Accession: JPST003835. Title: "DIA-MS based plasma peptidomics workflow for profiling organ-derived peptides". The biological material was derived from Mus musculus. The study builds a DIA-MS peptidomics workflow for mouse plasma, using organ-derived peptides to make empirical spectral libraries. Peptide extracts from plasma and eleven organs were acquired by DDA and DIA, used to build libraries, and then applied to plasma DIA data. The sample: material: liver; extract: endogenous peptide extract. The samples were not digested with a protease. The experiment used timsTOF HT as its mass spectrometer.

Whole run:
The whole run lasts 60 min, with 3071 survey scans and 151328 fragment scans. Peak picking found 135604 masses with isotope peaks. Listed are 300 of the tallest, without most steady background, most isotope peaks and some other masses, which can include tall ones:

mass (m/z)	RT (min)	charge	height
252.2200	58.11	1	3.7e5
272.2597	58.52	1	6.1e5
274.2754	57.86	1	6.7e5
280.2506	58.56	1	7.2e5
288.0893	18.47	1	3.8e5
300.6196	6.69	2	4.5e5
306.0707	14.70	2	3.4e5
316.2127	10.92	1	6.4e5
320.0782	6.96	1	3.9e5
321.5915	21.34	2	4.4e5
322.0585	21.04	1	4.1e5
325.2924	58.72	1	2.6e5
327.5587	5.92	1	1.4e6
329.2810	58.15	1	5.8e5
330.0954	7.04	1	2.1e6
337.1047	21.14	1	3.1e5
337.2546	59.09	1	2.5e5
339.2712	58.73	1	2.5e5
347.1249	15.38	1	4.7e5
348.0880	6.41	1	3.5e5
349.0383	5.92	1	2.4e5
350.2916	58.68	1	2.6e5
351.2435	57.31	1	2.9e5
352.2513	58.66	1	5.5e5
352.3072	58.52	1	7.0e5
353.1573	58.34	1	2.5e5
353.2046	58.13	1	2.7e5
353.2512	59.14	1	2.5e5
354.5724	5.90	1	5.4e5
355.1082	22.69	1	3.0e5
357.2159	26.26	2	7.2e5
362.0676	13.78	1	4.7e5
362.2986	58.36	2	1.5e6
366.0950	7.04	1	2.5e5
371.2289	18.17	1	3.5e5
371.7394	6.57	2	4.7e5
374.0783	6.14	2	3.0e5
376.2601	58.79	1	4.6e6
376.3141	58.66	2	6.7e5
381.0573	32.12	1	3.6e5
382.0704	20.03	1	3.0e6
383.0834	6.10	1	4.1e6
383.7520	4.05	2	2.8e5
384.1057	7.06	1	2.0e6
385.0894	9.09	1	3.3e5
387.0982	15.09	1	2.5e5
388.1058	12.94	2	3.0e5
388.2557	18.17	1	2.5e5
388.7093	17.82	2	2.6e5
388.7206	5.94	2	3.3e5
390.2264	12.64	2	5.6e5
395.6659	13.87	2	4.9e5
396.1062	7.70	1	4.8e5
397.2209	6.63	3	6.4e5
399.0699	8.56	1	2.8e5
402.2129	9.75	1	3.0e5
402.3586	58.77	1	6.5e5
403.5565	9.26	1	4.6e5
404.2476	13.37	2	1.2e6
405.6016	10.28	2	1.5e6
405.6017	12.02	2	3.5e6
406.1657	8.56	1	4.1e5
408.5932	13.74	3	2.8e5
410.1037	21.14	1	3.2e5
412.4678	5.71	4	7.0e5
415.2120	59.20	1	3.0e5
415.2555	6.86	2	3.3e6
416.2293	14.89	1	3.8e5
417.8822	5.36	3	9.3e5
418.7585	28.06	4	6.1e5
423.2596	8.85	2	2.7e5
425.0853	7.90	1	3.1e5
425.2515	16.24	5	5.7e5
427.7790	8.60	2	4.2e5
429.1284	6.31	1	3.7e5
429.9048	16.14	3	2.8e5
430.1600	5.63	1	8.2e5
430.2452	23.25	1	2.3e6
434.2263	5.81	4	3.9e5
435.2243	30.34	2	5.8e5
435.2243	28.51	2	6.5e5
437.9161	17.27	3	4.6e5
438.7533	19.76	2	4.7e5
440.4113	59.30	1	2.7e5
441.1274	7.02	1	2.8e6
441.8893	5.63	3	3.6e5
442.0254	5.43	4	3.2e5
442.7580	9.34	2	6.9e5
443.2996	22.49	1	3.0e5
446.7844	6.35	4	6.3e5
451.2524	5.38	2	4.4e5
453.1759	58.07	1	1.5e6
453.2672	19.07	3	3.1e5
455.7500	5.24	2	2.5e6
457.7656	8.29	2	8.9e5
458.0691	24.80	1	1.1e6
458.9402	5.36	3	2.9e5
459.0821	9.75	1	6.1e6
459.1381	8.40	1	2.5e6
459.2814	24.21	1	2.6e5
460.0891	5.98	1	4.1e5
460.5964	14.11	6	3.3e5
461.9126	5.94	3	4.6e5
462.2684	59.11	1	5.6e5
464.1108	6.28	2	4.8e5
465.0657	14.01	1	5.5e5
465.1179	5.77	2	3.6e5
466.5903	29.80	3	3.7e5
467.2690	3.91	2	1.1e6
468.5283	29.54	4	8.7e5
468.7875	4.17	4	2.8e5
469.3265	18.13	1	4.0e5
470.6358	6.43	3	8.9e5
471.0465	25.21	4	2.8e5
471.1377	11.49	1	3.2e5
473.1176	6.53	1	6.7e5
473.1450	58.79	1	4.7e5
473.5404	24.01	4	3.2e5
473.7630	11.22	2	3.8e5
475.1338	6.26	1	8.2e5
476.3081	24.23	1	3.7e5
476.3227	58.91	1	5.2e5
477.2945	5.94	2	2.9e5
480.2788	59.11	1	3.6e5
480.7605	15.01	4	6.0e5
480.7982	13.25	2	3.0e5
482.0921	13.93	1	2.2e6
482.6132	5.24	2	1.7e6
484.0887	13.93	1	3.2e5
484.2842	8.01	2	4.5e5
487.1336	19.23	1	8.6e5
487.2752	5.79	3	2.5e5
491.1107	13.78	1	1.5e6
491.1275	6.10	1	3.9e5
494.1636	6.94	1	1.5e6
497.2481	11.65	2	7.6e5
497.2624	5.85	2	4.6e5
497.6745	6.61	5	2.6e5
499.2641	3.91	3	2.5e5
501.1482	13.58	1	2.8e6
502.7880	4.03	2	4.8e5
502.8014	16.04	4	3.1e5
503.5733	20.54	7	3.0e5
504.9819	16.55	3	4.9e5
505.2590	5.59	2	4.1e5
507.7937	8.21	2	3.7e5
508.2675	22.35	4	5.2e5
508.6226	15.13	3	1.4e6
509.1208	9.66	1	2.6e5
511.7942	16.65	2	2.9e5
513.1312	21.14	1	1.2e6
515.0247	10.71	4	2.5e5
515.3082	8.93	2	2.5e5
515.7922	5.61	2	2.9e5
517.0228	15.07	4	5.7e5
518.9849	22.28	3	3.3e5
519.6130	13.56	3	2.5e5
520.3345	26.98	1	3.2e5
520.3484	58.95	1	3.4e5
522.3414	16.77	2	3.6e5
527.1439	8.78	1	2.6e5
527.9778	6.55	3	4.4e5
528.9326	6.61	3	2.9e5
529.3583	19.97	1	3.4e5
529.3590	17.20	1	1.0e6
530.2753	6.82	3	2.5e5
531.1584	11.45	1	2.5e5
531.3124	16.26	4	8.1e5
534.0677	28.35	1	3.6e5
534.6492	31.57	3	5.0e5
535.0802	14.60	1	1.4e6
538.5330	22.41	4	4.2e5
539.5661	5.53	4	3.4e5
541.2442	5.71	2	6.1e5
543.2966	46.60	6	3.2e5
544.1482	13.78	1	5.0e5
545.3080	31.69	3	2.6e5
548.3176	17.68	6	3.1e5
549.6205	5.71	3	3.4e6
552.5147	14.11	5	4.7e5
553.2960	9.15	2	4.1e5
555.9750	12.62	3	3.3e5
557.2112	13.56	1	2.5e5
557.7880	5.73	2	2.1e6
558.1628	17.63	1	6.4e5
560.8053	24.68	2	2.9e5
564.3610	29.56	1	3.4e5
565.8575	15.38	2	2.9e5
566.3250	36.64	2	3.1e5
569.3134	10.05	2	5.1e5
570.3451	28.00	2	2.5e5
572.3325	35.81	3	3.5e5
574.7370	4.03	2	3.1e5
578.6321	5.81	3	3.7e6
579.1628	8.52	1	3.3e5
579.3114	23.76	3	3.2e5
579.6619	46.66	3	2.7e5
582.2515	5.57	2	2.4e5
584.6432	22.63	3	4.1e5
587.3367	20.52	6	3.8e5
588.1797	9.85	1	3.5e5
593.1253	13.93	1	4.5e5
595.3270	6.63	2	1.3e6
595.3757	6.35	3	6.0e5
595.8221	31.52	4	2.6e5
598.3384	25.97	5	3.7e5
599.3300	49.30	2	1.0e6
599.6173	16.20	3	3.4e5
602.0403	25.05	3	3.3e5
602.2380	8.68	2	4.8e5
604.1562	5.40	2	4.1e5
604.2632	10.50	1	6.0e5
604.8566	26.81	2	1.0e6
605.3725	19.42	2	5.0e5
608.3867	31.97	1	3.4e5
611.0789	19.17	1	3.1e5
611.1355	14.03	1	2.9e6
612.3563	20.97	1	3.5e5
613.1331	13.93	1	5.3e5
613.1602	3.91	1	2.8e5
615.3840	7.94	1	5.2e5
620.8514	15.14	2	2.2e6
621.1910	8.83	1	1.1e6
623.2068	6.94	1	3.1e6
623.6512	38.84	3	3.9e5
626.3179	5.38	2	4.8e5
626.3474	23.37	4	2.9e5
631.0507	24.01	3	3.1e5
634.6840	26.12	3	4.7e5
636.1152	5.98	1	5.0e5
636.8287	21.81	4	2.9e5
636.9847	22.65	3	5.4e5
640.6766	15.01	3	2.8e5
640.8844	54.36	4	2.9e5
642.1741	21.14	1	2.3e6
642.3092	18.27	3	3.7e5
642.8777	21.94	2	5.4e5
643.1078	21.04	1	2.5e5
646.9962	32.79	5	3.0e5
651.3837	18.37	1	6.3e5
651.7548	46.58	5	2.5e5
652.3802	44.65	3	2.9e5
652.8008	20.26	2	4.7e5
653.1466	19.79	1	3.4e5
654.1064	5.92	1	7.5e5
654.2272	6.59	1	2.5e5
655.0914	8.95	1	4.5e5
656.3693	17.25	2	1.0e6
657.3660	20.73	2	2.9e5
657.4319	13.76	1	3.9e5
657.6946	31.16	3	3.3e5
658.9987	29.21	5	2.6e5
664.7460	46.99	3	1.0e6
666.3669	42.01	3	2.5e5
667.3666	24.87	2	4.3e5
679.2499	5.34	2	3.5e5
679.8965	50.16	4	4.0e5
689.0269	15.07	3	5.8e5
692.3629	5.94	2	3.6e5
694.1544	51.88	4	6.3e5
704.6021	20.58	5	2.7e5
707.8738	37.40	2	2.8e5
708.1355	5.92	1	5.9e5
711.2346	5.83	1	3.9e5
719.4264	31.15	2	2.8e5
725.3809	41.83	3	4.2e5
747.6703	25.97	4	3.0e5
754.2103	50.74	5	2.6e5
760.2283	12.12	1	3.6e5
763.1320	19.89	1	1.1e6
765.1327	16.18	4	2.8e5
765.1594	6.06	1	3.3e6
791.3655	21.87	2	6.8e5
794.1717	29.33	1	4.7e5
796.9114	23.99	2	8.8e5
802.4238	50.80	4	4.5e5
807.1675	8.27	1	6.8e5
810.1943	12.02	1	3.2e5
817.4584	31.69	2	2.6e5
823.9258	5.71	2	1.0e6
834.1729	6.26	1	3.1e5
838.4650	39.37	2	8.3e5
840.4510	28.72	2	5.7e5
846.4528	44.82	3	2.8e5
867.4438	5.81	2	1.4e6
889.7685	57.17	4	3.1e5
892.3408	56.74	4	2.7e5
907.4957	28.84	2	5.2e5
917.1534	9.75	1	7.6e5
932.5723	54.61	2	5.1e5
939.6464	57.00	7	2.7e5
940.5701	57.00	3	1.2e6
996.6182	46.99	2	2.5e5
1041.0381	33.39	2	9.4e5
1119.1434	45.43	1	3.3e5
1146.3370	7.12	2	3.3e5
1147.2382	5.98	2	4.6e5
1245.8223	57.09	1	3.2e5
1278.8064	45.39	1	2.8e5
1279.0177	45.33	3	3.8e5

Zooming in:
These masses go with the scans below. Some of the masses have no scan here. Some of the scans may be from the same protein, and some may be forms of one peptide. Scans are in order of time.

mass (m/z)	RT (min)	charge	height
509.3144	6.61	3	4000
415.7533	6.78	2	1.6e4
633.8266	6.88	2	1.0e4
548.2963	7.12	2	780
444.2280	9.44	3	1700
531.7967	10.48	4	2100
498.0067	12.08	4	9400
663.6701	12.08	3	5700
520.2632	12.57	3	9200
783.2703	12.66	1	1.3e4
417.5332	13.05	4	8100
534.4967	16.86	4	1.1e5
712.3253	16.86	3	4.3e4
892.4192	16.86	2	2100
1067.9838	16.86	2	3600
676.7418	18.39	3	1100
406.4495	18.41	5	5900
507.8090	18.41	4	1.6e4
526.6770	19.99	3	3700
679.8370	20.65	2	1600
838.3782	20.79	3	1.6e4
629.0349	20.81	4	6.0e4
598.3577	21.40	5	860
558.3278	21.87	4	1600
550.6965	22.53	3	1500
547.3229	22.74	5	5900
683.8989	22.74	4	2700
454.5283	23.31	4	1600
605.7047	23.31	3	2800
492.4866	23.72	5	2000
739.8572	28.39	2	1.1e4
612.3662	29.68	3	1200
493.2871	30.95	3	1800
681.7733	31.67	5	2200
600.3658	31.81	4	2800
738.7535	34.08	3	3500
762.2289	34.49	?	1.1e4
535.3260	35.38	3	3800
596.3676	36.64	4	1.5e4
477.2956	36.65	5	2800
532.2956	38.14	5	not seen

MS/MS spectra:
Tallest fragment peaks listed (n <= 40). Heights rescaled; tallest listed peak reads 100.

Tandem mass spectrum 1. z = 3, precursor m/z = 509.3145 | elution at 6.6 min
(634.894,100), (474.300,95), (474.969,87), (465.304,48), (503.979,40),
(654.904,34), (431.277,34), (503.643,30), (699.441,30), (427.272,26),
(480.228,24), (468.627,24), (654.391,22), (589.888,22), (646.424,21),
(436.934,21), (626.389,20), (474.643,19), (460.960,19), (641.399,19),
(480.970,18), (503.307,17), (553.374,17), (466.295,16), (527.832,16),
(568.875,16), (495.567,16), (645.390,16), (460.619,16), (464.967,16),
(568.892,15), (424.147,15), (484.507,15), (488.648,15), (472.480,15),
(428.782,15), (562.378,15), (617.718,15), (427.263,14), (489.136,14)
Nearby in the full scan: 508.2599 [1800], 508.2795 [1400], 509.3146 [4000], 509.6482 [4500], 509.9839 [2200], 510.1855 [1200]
Identified fragments:
- y8++, 527.832
- y10++ +TL, 634.894
- y11+++ +K, 466.295
- b7++, 428.782
- b10++ +KHW, 654.391
- y10-NH3++, 626.389
- b10-H2O++, 645.390
- prec-H2O+++, 503.307
- prec-NH3+++, 503.643
- prec-NH3+++ 13C, 503.979
Top hit: (+42.01)-SKTLKKKKHWLS - very likely, 90%

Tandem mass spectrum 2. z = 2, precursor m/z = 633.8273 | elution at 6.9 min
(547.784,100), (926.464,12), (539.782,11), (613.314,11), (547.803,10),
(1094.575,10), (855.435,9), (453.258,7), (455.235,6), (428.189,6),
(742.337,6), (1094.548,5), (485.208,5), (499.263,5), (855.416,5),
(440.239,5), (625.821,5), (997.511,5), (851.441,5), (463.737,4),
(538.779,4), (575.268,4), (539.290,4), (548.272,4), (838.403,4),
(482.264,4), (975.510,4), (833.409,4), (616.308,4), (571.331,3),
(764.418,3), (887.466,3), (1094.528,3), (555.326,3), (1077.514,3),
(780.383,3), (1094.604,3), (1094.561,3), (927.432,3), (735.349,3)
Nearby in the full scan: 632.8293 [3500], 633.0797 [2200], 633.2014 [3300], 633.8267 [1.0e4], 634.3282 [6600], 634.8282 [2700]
Identified fragments:
- y4, 428.189
- y5 +G, 485.208
- y6 +K, 613.314
- y7 +E, 742.337
- y8 +L, 855.435
- y9 +A, 926.464
- y9++, 463.737
- y10 +A, 997.511
- y10++, 499.263
- y11 +P, 1094.561
- y11++, 547.784
- b11++, 539.290
- y8-NH3, 838.403
- y11-NH3, 1077.514
- y11-H2O++, 538.779
- b8-H2O, 764.418
- int PAALE, 482.264
Top hit: ATPAALEKGTHNG - near certain, 99%

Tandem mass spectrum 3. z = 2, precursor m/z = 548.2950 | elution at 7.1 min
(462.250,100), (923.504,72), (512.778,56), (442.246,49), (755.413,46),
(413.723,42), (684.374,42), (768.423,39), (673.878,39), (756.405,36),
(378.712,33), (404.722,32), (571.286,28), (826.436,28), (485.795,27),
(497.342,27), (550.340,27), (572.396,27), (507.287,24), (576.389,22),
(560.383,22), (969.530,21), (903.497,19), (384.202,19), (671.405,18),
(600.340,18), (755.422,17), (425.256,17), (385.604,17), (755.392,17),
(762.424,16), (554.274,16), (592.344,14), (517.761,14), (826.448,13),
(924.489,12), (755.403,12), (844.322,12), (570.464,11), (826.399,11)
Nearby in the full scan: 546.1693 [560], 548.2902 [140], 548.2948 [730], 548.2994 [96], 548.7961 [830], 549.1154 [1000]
Against scan 2, the neutral mass is about 171.06 Da lighter. Shifted by that mass: that scan's y6 to 442.246 (y4 here), y7 to 571.286 (y5 here), y8 to 684.374 (y6 here), y9 to 755.403 (y7 here), y10 to 826.436 (y8 here).
Identified fragments:
- y4, 442.246
- y5 +E, 571.286
- y6 +L, 684.374
- y7 +A, 755.403
- y8 +A, 826.436
- y8++, 413.723
- y9 +P, 923.504
- y9++, 462.250
- y10++ +T, 512.778
- y8-H2O++, 404.722
- b6-H2O, 507.287
Top hit: ATPAALEKGTH - near certain, 99%

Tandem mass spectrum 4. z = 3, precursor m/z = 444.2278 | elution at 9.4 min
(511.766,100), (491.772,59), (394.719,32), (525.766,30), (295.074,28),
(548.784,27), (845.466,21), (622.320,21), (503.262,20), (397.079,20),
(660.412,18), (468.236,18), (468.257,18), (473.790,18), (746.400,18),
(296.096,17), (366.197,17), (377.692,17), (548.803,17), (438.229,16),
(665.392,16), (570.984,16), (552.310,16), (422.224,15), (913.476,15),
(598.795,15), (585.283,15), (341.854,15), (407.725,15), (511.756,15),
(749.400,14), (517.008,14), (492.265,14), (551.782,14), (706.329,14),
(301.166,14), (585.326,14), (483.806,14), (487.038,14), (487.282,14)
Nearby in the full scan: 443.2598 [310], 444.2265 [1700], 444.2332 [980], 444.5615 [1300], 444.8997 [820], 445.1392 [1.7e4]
Identified fragments:
- y6, 746.400
- y7 +V, 845.466
- y8++ +H, 491.772
- y9++ +N, 548.784
- y9+++, 366.197
- y10++ +F, 622.320
- b5, 585.283
- b8 +TRA, 913.476
- b9++ +H, 525.766
- prec-H2O+++, 438.229
Top hit: SFNHVTRAHVY - near certain, 99%

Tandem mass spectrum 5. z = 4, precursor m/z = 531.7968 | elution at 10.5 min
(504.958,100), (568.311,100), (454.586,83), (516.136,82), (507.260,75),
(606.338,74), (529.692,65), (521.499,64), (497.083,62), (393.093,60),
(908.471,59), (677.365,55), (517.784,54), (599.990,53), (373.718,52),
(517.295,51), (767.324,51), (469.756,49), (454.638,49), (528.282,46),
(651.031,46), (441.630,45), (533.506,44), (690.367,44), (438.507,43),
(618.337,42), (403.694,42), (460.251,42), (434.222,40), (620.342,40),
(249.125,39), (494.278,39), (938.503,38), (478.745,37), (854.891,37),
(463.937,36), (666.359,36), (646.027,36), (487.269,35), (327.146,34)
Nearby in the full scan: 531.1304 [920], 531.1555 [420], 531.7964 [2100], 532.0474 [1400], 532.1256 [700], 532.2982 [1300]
Identified fragments:
- y8, 938.503
- y8++, 469.756
- y12+++, 460.251
- b5, 618.337
- b6++ +K, 373.718
- y9-H2O++, 517.295
- y9-NH3++, 517.784
- y10-NH3++, 568.311
- b9-H2O++, 528.282
Top hit: RFEGKKPETLGSNTRLYK - toss-up, 60%

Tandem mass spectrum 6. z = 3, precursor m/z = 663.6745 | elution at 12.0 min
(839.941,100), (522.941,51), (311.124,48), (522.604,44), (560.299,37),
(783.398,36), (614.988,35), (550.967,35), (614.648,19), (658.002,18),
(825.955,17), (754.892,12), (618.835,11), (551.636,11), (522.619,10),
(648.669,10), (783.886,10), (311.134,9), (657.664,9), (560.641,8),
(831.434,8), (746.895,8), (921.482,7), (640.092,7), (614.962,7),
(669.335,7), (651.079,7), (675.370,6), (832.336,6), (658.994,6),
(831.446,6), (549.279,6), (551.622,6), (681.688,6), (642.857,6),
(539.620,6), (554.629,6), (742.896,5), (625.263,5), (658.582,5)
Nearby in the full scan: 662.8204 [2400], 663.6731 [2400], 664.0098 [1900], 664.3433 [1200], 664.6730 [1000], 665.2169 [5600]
Identified fragments:
- y2 +YE, 311.124
- b11++, 618.835
- b14++ +GTN, 754.892
- b15++ +G, 783.398
- b16++ +I, 839.941
- b17++ +Y, 921.482
- b16-NH3++, 831.434
- prec-H2O+++, 657.664
- prec-NH3+++, 658.002
Top hit: HSKTRAFITHGGTNGIYE - very likely, 90%

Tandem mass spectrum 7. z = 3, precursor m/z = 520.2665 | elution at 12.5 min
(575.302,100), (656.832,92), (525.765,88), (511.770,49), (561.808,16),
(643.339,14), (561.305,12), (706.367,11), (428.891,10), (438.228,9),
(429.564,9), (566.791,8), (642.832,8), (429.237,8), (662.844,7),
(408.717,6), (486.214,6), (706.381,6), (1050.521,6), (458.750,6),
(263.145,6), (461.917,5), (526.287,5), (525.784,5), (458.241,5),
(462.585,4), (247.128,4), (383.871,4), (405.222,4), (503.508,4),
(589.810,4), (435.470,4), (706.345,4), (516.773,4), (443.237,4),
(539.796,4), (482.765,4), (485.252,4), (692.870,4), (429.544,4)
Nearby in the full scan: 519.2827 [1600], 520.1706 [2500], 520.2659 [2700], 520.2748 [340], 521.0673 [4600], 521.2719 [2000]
Identified fragments:
- y2 +VE, 247.128
- y11++, 662.844
- b4, 486.214
- b9, 1050.521
- b9++, 525.765
- b10++ +V, 575.302
- b11++ +Y, 656.832
- b12++ +V, 706.367
- b10-NH3++, 566.791
Top hit: SFNHVTRAHVYVE - near certain, 99%

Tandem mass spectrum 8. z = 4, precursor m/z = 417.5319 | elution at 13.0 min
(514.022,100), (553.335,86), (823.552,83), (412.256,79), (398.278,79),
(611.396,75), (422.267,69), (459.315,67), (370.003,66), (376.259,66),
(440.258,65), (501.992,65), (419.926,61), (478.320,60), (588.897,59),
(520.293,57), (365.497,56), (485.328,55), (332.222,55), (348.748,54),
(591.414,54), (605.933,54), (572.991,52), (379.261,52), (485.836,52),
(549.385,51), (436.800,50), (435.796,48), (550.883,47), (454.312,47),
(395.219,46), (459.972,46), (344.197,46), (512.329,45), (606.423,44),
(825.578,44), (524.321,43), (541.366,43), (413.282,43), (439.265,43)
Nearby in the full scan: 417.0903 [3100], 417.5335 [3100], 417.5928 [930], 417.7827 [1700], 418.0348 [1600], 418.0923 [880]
Identified fragments:
- y6++, 379.261
- y7++ +I, 435.796
- y8++ +V, 485.328
- y9++ +K, 549.385
- y10++ +L, 605.933
- b3 +QSK, 344.197
- b4-H2O, 439.265
- b4-NH3, 440.258
- b5-NH3, 553.335
- b10-H2O++, 588.897
- prec-NH3++++, 413.282
Top hit: QSKILKVIRKNIVK - very likely, 90%

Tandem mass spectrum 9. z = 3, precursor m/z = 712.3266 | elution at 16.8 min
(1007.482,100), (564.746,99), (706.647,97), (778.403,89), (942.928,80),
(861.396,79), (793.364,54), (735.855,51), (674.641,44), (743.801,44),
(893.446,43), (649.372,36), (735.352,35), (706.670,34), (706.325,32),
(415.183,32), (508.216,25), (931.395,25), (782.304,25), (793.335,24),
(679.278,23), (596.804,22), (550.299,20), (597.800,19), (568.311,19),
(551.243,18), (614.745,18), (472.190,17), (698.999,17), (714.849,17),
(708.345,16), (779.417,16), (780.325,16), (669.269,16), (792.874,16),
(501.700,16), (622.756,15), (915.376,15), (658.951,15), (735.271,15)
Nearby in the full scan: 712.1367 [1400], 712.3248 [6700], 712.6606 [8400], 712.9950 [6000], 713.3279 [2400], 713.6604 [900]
Identified fragments:
- y4, 550.299
- y5 +V, 649.372
- y6 +E, 778.403
- y7 +D, 893.446
- y8 +N, 1007.482
- y10++ +GK, 596.804
- y12++ +NY, 735.352
- y13++ +D, 792.874
- y14++ +H, 861.396
- y15++ +Y, 942.928
- y16+++ +H, 674.641
- b4, 551.243
- b7++ +DNY, 472.190
- b9++ +GK, 564.746
- b11++ +ND, 679.278
- b12++ +E, 743.801
- b13++ +V, 793.335
- b15++ +EF, 931.395
- prec-H2O+++, 706.325
- prec-NH3+++, 706.647
- y12++ 13C, 735.855
Top hit: (+42.01)-AHYHDNYGKNDEVEFVR - near certain, 99%

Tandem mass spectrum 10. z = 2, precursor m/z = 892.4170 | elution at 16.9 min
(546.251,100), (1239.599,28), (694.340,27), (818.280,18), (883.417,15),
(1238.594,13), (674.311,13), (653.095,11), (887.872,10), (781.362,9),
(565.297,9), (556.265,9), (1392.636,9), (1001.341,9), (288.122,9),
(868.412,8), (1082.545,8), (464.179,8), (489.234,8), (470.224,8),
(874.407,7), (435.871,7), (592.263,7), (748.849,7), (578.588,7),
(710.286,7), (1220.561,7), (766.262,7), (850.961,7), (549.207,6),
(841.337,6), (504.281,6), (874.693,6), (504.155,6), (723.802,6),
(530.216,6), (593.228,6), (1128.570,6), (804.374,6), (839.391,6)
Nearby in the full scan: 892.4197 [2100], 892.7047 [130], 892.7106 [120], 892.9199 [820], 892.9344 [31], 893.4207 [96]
Identified fragments:
- y6, 546.251
- y7 +Q, 674.311
- b6, 565.297
- b7 +E, 694.340
- b9 +SS, 868.412
- b12 +IEQ, 1238.594
- y3-NH3, 288.122
- prec-H2O++, 883.417
Top hit: PTTPPAESSIEQPGSQSA - very likely, 90%

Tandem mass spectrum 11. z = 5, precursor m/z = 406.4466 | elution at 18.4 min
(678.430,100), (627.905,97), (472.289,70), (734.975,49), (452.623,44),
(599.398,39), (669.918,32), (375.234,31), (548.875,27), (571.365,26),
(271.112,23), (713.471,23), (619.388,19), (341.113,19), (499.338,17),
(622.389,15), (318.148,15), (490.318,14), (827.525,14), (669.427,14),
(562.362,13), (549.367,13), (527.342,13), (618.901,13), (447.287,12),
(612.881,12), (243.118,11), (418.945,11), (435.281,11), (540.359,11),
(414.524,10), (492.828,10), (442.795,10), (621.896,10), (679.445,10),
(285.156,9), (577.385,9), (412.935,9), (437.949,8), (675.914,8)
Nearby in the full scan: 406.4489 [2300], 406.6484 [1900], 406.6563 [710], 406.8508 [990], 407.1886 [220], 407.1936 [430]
Identified fragments:
- y3 +SRL, 375.234
- y4 +P, 472.289
- y6 +KL, 713.471
- y8++ +KR, 499.338
- y9++ +V, 548.875
- y10++ +T, 599.398
- y11++ +G, 627.905
- y11+++, 418.945
- y12++ +T, 678.430
- y12+++, 452.623
- y13++ +I, 734.975
- y13+++, 490.318
- y15++ +GK, 827.525
- y9-NH3++, 540.359
- y11-H2O++, 618.901
- y11-NH3++, 619.388
- y12-H2O++, 669.427
- y12-NH3++, 669.918
- int PYG, 318.148
Top hit: NPYGKITGTVKRKLPSRL - near certain, 99%

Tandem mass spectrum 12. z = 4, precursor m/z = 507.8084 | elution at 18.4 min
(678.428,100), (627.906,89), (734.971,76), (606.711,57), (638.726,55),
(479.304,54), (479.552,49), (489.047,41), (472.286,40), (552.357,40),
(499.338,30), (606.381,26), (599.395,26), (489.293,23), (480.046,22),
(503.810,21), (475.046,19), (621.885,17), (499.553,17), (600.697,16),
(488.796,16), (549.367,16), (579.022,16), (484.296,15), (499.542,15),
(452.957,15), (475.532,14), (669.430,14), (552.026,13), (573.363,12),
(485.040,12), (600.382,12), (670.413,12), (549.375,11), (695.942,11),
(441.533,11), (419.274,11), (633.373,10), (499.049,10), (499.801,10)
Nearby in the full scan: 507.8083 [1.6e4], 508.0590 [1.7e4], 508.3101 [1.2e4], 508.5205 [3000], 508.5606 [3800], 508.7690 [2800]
The same neutral mass as scan 11, in a different charge state and at about the same time. Shared peaks include scan 11's y4, y8++, y10++, y11++, y12++ and y13++.
Identified fragments:
- y4, 472.286
- y8++, 499.338
- y10++ +TV, 599.395
- y11++ +G, 627.906
- y12++ +T, 678.428
- y13++ +I, 734.971
- y15+++ +GK, 552.026
- y16+++ +Y, 606.381
- y17+++ +P, 638.726
- y12-H2O++, 669.430
Top hit: NPYGKITGTVKRKLPSRL - near certain, 99%

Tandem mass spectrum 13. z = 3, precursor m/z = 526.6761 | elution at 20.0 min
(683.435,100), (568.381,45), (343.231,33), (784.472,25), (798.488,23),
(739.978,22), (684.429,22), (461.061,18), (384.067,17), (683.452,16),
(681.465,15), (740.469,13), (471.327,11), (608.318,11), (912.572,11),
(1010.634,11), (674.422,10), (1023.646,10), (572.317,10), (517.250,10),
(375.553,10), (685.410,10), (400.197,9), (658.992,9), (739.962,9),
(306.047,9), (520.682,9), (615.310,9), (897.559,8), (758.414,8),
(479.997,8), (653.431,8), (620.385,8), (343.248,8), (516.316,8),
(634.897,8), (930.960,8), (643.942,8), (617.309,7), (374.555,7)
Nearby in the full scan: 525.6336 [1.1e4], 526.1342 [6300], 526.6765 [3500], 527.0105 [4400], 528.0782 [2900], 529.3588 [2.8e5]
Identified fragments:
- y3 +PVK, 343.231
- y4 +K, 471.327
- y5 +P, 568.381
- y6 +L, 681.465
- y13++, 683.435
- y14++ +I, 739.978
- b8, 784.472
- b9 +I, 897.559
- b10 +L, 1010.634
- y13-H2O++, 674.422
Top hit: VIVTRSGAILPKPVK - near certain, 99%

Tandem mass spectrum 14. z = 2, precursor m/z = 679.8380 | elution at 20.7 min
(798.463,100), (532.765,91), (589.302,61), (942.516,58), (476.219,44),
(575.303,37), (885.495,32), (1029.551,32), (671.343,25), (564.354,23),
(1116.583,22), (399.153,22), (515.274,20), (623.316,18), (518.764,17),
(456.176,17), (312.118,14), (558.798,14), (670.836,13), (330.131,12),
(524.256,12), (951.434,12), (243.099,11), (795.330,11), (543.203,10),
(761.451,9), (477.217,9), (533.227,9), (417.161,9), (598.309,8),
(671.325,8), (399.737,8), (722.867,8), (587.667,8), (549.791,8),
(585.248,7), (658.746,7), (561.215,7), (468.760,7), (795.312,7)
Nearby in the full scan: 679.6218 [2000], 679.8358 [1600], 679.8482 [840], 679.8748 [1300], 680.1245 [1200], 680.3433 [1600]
Identified fragments:
- y4, 564.354
- y6 +PH, 798.463
- y6++, 399.737
- y7 +S, 885.495
- y8 +G, 942.516
- y9 +S, 1029.551
- y9++, 515.274
- y10 +S, 1116.583
- y10++, 558.798
- y11++ +E, 623.316
- b2 +(+42.01)-AE, 243.099
- b3 +S, 330.131
- b4 +S, 417.161
- b6 +GS, 561.215
- b8 +PH, 795.330
- b9 +R, 951.434
- b9++, 476.219
- b10++ +L, 532.765
- b11++ +L, 589.302
- y10-H2O++, 549.791
- b3-H2O, 312.118
- b4-H2O, 399.153
- b5-H2O, 456.176
- b6-H2O, 543.203
- b10-NH3++, 524.256
- prec-H2O++, 670.836
- prec-NH3++, 671.325
Top hit: (+42.01)-AESSGSPHRLLY - near certain, 99%

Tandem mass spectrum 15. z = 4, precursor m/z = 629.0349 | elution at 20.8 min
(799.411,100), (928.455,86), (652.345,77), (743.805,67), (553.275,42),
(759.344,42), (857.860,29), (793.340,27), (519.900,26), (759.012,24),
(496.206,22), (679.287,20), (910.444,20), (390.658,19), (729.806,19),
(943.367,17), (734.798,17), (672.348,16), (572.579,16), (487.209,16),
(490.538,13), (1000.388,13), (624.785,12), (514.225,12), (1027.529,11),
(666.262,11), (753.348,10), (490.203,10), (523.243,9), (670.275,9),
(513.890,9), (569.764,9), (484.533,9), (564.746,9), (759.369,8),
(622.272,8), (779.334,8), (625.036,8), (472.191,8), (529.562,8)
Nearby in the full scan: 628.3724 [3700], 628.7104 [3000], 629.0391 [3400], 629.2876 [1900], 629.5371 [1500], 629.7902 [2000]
Against scan 9, this peptide measures about 378.15 Da heavier. Shared peaks include that scan's b7++, b9++, b11++, b12++ and b13++. Shifted by that mass: that scan's y4 to 928.455 (y8 here), y5 to 1027.529 (y9 here).
Identified fragments:
- y5, 553.275
- y6 +V, 652.345
- y7 +F, 799.411
- y8 +E, 928.455
- y9 +V, 1027.529
- b5, 666.262
- b6++ +N, 390.658
- b7 +Y, 943.367
- b7++, 472.191
- b8 +G, 1000.388
- b9++ +K, 564.746
- b11++ +ND, 679.287
- b12++ +E, 743.805
- b12+++, 496.206
- b13++ +V, 793.340
- b14++ +E, 857.860
- b19+++, 759.012
- y8-H2O, 910.444
- b11-H2O++, 670.275
- b12-H2O++, 734.798
- prec-NH3++++, 624.785
- prec-NH3++++ 13C, 625.036
- b19+++ 13C, 759.344
Top hit: (+42.01)-AHYHDNYGKNDEVEFVRTGYG - near certain, 99%

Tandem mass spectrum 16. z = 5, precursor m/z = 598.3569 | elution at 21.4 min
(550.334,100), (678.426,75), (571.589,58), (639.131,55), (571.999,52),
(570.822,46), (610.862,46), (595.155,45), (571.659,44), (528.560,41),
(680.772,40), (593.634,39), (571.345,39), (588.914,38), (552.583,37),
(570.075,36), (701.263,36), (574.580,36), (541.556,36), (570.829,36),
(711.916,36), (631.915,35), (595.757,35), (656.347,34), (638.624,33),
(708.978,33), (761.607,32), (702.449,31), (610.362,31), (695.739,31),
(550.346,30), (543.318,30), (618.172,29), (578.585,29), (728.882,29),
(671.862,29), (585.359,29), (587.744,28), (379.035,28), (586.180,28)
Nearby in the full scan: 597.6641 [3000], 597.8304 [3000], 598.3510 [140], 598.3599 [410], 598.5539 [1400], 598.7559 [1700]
Identified fragments:
- y4, 550.334
- y5 +K, 678.426
- y11++, 702.449
- b11++, 671.862
- b12++ +N, 728.882
- b14+++ +KK, 571.659
- b14+++ 13C, 571.999
Top hit: IPRRAPFDLFENKKKKNNIKLYVR - very likely, 90%

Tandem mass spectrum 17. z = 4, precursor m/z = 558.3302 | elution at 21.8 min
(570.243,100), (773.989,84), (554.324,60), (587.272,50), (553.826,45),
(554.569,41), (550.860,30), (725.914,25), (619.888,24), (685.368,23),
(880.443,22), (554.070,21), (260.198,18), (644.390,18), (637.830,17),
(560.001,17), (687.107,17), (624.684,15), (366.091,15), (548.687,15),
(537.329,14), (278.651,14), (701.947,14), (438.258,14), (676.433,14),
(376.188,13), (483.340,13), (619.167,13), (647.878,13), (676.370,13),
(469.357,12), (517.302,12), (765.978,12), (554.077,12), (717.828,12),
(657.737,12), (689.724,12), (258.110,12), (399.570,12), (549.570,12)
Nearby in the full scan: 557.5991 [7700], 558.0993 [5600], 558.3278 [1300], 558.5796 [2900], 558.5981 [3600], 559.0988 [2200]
Identified fragments:
- y2 +LK, 260.198
- y10++, 550.860
- y14++, 773.989
- y15+++ +P, 548.687
- y18+++ +RNG, 657.737
- b5, 587.272
- b8 +PPV, 880.443
- b12++, 637.830
- b17+++, 624.684
- b5-NH3, 570.243
- b13-H2O++, 685.368
- prec-H2O++++, 553.826
- prec-NH3++++, 554.070
- prec-H2O++++ 13C, 554.077
Top hit: QMRNGPPVIHSGIKDLKVLK - very likely, 90%

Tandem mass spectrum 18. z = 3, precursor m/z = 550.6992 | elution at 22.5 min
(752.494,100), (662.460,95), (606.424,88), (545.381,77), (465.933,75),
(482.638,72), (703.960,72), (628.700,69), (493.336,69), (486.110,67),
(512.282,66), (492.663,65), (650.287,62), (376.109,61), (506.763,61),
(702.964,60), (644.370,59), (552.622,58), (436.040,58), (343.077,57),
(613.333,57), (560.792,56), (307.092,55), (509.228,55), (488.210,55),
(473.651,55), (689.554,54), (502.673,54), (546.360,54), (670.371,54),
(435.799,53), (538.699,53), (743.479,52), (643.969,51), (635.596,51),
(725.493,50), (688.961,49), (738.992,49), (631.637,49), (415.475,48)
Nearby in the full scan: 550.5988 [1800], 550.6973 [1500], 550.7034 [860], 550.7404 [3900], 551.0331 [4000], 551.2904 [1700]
Identified fragments:
- y7++, 435.799
- y11++, 662.460
- b12++, 702.964
- b13++ +V, 752.494
- b13-H2O++, 743.479
Top hit: (-17.03)-QSKILKVIRKNIVK - very likely, 90%

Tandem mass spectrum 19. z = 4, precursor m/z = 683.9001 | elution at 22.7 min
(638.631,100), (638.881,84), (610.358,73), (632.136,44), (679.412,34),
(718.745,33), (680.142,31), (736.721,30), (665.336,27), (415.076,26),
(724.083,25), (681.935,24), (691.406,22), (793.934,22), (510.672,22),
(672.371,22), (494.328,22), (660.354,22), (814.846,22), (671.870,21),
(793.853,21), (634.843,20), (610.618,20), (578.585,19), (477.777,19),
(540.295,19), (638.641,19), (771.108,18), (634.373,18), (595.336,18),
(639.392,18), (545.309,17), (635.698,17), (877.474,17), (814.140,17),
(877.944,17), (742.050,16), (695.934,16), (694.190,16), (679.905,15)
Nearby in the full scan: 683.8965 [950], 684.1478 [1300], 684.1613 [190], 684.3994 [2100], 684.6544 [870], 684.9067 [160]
Identified fragments:
- y11++, 695.934
- b11++, 671.870
- b11++ 13C, 672.371
Top hit: IPRRAPFDLFENKKKKNNIKLY - toss-up, 60%

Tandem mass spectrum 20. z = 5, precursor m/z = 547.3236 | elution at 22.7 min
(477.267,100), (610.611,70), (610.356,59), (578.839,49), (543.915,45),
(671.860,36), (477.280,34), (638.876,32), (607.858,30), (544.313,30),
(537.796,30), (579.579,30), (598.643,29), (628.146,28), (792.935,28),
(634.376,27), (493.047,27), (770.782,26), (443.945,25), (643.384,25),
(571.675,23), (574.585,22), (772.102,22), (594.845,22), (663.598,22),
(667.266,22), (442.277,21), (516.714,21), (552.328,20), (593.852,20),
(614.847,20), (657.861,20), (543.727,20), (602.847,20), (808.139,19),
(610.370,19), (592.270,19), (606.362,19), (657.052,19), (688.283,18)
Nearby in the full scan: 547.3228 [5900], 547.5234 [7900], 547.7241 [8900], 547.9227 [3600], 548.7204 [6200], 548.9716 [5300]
Identified fragments:
- b8++, 477.267
- b11++ +LFE, 671.860
- b13++ +NK, 792.935
- b16+++ +KKK, 657.052
- b19+++ +NNI, 770.782
- prec-NH3^5, 543.915
Top hit: IPRRAPFDLFENKKKKNNIKLY - toss-up, 60%

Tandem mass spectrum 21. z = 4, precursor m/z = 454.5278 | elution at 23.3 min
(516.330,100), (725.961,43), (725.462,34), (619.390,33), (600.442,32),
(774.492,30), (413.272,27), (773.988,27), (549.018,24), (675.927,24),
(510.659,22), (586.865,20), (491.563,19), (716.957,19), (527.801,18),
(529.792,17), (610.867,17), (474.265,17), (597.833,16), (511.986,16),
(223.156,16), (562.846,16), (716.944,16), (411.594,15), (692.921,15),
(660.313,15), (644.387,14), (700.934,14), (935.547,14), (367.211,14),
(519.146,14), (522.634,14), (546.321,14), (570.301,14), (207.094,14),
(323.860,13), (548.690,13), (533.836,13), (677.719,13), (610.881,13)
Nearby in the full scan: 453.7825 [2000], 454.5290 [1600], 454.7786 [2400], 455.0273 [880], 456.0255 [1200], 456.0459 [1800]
Identified fragments:
- y5, 600.442
- y11++, 619.390
- y12++ +I, 675.927
- y13++ +V, 725.462
- y14++ +P, 773.988
- y14+++, 516.330
- y11-NH3++, 610.867
- y13-NH3++, 716.944
- y13++ 13C, 725.961
- y14++ 13C, 774.492
Top hit: NGPPVIHSGIKDLKVLK - very likely, 90%

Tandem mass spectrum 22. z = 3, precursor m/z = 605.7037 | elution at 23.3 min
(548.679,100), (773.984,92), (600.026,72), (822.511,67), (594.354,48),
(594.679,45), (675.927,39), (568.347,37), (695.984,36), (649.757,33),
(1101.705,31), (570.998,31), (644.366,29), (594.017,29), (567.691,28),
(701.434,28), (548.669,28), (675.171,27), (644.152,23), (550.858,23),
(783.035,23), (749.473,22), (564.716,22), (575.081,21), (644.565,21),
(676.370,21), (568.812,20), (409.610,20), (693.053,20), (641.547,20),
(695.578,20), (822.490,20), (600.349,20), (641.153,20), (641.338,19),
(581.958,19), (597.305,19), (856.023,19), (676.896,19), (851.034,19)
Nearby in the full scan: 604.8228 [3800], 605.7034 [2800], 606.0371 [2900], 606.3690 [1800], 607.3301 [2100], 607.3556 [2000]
Against scan 17, the neutral mass is about 415.20 Da lighter. The peaks in common include that scan's y10++, y14++ and y15+++.
Identified fragments:
- y10++, 550.858
- y12++ +IH, 675.927
- y14++ +PV, 773.984
- y15++ +P, 822.511
- y15+++, 548.679
- y16++ +G, 851.034
- prec-NH3+++, 600.026
Top hit: NGPPVIHSGIKDLKVLK - very likely, 90%

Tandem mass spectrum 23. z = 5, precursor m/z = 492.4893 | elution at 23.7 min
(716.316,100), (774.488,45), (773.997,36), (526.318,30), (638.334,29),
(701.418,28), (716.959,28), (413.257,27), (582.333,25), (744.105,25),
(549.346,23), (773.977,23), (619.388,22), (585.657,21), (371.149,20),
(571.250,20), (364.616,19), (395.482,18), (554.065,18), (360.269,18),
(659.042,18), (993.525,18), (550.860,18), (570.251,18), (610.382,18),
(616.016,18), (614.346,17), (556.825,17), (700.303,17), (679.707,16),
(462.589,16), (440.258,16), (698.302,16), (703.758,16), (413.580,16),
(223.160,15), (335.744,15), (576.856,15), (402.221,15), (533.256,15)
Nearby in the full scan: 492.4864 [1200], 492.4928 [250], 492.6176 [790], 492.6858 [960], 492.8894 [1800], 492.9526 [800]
Identified fragments:
- y10++, 550.860
- y11++ +H, 619.388
- y11+++, 413.257
- y14++ +PVI, 773.997
- y19+++, 701.418
- y20+++ +Q, 744.105
- y11-H2O++, 610.382
- y13-NH3++, 716.959
Top hit: VEQMRNGPPVIHSGIKDLKVLK - toss-up, 60%

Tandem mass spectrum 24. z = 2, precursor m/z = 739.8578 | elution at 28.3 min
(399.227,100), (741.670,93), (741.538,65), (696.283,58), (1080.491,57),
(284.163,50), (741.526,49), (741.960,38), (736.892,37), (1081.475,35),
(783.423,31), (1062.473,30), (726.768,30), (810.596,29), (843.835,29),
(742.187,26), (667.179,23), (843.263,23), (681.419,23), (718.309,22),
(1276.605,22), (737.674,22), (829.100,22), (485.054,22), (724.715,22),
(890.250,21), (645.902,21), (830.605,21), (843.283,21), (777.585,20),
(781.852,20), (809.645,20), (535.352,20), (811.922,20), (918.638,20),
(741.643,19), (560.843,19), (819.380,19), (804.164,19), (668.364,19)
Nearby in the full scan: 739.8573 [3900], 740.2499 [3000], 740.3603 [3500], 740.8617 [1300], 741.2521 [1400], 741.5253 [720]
Identified fragments:
- y4, 399.227
- y8, 783.423
- b7, 696.283
- b11, 1080.491
- b13 +PV, 1276.605
- y3-H2O, 284.163
- y7-H2O, 668.364
- b11-H2O, 1062.473
Top hit: GPPEEDAPSSLPVSP - toss-up, 60%

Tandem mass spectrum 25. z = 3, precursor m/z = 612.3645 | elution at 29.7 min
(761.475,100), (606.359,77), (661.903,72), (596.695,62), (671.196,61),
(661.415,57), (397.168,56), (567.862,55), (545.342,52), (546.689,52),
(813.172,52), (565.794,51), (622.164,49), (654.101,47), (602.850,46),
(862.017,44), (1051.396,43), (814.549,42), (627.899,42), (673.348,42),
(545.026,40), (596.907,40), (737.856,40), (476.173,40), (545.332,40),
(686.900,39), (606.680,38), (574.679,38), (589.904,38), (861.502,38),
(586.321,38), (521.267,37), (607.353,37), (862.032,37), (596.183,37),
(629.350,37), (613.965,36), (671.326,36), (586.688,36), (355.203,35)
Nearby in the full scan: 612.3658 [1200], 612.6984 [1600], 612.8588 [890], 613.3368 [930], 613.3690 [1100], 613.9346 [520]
Identified fragments:
- y7, 814.549
- y11++, 661.415
- y13++ +TV, 761.475
- y15++ +AE, 861.502
- y15+++, 574.679
- b4-H2O, 397.168
- prec-H2O+++, 606.359
- prec-NH3+++, 606.680
Top hit: (+42.01)-AAETVELHKLKLAELK - very likely, 90%

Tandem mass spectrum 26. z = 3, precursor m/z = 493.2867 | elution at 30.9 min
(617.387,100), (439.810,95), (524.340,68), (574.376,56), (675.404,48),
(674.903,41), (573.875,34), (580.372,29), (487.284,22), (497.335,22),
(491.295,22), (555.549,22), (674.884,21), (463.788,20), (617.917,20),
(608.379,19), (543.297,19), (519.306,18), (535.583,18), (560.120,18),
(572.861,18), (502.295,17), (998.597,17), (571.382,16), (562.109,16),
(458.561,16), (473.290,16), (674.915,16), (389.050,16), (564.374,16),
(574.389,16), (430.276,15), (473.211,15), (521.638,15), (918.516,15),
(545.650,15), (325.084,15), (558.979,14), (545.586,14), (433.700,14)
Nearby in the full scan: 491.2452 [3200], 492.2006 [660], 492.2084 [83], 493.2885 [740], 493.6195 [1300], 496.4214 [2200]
Identified fragments:
- y9++, 524.340
- y10++ +V, 573.875
- y11++ +S, 617.387
- y12++ +D, 674.903
- y11-H2O++, 608.379
- prec-H2O+++, 487.284
- y12++ 13C, 675.404
Top hit: (+42.01)-SDSVILRSVKKFG - very likely, 90%

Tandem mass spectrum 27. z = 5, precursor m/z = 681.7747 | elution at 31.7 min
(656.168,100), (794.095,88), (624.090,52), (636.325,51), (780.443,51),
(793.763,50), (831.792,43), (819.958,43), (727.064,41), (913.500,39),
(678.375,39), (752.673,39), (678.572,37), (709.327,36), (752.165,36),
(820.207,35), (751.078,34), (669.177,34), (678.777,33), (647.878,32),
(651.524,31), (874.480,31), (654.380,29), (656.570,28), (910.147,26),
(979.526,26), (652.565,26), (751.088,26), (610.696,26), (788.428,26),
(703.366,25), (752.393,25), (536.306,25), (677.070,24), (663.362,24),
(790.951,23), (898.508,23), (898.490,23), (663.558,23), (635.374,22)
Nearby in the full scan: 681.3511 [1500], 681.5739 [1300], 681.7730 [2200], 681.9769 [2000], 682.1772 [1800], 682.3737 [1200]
Identified fragments: -
Top hit: not identified

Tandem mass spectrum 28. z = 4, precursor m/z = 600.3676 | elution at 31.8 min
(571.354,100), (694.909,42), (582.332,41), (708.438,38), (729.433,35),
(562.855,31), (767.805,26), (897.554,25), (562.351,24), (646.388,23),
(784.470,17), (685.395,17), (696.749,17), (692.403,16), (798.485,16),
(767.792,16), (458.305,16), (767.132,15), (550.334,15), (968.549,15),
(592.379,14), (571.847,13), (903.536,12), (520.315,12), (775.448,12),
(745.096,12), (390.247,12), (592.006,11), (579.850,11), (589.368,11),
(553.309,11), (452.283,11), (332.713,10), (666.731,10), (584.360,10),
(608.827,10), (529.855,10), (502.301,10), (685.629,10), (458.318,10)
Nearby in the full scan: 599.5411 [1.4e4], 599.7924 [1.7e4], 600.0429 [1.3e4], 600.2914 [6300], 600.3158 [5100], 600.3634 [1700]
Identified fragments:
- y4, 458.305
- y6 +SF, 692.403
- y10++, 582.332
- y11++ +K, 646.388
- y12++ +P, 694.909
- y20+++, 729.433
- y21+++ +I, 767.132
- b8, 784.470
- b9 +I, 897.554
- b19+++, 666.731
- y7-CH4SO, 775.448
- y10-CH4SO++, 550.334
Top hit: VIVTRSGAILPKPVKM(+15.99)SFGLLR - very likely, 90%

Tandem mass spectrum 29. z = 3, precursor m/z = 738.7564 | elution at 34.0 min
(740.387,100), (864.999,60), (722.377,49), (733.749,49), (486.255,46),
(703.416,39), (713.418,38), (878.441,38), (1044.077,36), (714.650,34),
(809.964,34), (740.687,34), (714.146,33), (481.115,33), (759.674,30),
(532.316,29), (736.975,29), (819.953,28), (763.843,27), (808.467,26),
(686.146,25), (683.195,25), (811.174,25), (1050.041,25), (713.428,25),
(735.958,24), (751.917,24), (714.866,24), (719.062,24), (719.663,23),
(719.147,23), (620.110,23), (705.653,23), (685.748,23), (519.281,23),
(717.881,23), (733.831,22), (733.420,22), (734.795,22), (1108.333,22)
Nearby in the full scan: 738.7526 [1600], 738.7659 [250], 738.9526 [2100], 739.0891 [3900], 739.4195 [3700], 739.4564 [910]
Identified fragments:
- y10++, 532.316
- y14++, 751.917
- y15++ +L, 808.467
- y16++ +L, 864.999
- b4, 486.255
Top hit: KEEVLLPLDNPYGKITGTVK - toss-up, 60%

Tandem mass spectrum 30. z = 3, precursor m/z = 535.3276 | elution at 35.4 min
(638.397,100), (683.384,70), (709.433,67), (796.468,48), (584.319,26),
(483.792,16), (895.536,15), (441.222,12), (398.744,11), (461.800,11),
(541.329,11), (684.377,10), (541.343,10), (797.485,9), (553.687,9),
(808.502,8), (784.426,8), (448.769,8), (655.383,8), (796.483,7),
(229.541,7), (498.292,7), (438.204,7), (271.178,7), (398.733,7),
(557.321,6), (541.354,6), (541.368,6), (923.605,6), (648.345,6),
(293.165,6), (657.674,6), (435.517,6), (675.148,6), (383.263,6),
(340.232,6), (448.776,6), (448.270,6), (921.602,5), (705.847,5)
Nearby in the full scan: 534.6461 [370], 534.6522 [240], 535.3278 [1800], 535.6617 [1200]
Identified fragments:
- y5, 541.343
- y5++, 271.178
- y6 +P, 638.397
- y7 +A, 709.433
- y8 +V, 808.502
- y9 +L, 921.602
- b6, 584.319
- b7 +V, 683.384
- b8 +L, 796.468
- b8++, 398.733
- b9 +V, 895.536
- b9++, 448.270
- b10++ +A, 483.792
- int VLVA, 383.263
- b9++ 13C, 448.776
Top hit: VRGDGVVLVAPPLRVG - very likely, 90%

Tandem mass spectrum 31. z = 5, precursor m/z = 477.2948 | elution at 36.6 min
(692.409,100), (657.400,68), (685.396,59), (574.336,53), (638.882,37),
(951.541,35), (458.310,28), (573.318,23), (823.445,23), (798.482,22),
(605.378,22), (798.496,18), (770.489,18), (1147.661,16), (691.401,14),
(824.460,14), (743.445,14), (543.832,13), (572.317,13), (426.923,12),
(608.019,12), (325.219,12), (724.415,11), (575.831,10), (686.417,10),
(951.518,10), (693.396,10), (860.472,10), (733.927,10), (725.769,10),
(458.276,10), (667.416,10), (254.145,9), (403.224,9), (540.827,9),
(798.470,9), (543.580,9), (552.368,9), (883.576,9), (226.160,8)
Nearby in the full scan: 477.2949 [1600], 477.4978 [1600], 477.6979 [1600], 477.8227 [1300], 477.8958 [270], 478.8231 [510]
Relative to scan 28, the neutral mass is about 16.00 Da lighter. Recurring here: scan 28's y4 and y6. Moved by the same mass, divided by the ion's charge: that scan's y10++ to 574.336.
Identified fragments:
- y4, 458.310
- y5 +F, 605.378
- y6 +S, 692.409
- y7 +M, 823.445
- y8 +K, 951.541
- y10 +PV, 1147.661
- y10++, 574.336
- y12+++ +PK, 458.276
- y13++ +L, 743.445
- y18+++, 657.400
- y7-H2O++, 403.224
Top hit: VIVTRSGAILPKPVKMSFGLLR - very likely, 90%

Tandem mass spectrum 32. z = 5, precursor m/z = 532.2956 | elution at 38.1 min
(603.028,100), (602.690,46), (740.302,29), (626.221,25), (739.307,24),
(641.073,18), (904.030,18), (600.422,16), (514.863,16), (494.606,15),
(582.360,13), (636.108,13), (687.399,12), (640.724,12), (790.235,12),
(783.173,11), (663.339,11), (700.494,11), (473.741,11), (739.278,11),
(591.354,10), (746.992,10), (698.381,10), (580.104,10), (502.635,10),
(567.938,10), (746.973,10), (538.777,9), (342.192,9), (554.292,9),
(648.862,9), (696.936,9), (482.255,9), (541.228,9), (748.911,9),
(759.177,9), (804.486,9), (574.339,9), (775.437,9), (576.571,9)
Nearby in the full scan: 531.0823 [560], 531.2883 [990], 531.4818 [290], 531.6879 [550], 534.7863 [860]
Identified fragments:
- y5, 600.422
- y13++, 746.973
- y14++ +D, 804.486
- y16+++ +PT, 602.690
- b6, 626.221
- b7 +I, 739.307
Top hit: HGDNSDIIPTDTIKNTVHVLAKLR - very likely, 90%

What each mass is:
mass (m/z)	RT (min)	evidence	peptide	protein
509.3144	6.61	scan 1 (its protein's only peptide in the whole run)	(+42.01)-SKTLKKKKHWLS	Magi3 (rests on one peptide)
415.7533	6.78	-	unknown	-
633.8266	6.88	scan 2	ATPAALEKGTHNG	Slc10a1
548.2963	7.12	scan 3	ATPAALEKGTH	Slc10a1
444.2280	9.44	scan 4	SFNHVTRAHVY	Uox
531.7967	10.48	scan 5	RFEGKKPETLGSNTRLYK (uncertain)	Ugt2b34, if the peptide is right
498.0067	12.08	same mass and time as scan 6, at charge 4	HSKTRAFITHGGTNGIYE	Ugt2b34
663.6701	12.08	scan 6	HSKTRAFITHGGTNGIYE	Ugt2b34
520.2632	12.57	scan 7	SFNHVTRAHVYVE	Uox
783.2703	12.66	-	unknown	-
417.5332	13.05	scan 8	QSKILKVIRKNIVK	Hsp90ab1 (or a close relative)
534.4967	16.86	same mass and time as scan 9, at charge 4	(+42.01)-AHYHDNYGKNDEVEFVR	Uox
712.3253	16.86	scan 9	(+42.01)-AHYHDNYGKNDEVEFVR	Uox
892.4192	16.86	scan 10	PTTPPAESSIEQPGSQSA	Mrps18b
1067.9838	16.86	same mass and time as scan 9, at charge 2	(+42.01)-AHYHDNYGKNDEVEFVR	Uox
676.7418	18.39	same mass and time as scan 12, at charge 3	NPYGKITGTVKRKLPSRL	Uox
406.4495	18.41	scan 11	NPYGKITGTVKRKLPSRL	Uox
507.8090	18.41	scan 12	NPYGKITGTVKRKLPSRL	Uox
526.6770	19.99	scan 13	VIVTRSGAILPKPVK	Smdt1
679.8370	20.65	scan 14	(+42.01)-AESSGSPHRLLY	Rpain
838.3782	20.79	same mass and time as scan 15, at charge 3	(+42.01)-AHYHDNYGKNDEVEFVRTGYG	Uox
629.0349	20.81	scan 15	(+42.01)-AHYHDNYGKNDEVEFVRTGYG	Uox
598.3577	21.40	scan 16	IPRRAPFDLFENKKKKNNIKLYVR	Hsp90ab1
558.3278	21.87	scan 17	QMRNGPPVIHSGIKDLKVLK	Uox
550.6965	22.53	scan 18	(-17.03)-QSKILKVIRKNIVK	Hsp90ab1 (or a close relative)
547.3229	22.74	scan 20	IPRRAPFDLFENKKKKNNIKLY (uncertain)	Hsp90ab1, if the peptide is right
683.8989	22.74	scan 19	IPRRAPFDLFENKKKKNNIKLY (uncertain)	Hsp90ab1, if the peptide is right
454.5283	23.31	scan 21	NGPPVIHSGIKDLKVLK	Uox
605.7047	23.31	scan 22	NGPPVIHSGIKDLKVLK	Uox
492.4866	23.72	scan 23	VEQMRNGPPVIHSGIKDLKVLK (uncertain)	Uox, if the peptide is right
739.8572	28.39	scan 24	GPPEEDAPSSLPVSP (uncertain)	Mrps18b, if the peptide is right
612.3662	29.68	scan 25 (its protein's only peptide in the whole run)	(+42.01)-AAETVELHKLKLAELK	Sarnp (rests on one peptide)
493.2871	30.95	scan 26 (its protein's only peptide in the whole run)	(+42.01)-SDSVILRSVKKFG	Abcb11 (rests on one peptide)
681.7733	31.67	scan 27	unknown	-
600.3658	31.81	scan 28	VIVTRSGAILPKPVKM(+15.99)SFGLLR	Smdt1
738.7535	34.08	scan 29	KEEVLLPLDNPYGKITGTVK (uncertain)	Uox, if the peptide is right
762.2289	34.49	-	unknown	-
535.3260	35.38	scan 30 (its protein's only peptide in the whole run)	VRGDGVVLVAPPLRVG	Lsm3 (rests on one peptide)
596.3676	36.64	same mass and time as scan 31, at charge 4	VIVTRSGAILPKPVKMSFGLLR	Smdt1
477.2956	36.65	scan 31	VIVTRSGAILPKPVKMSFGLLR	Smdt1
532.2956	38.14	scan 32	HGDNSDIIPTDTIKNTVHVLAKLR	Uox

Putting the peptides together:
- Scans 2 and 3: 2 peptides of Hepatic sodium/bile acid cotransporter (Slc10a1, O08705). These scans cover residues 329-341 of its 362 residues.
- Scans 4, 7, 9, 11, 12, 15, 17, 21, 22 and 32: 8 peptides of Uricase (Uox, P25688). These scans cover residues 2-22, 59-82, 101-113, 145-164 and 286-303 of its 303 residues. Scans 23 and 29 may belong here too.
- Scans 8, 16 and 18: 2 peptides of Heat shock protein HSP 90-beta (Hsp90ab1, P11499). These scans cover residues 335-358 and 397-410 of its 724 residues. 1 of the peptides could also come from a close relative. Scans 19 and 20 may belong here too.
- Scans 13, 28 and 31: 2 peptides of Essential MCU regulator, mitochondrial (Smdt1, Q9DB10). These scans cover residues 48-69 of its 107 residues.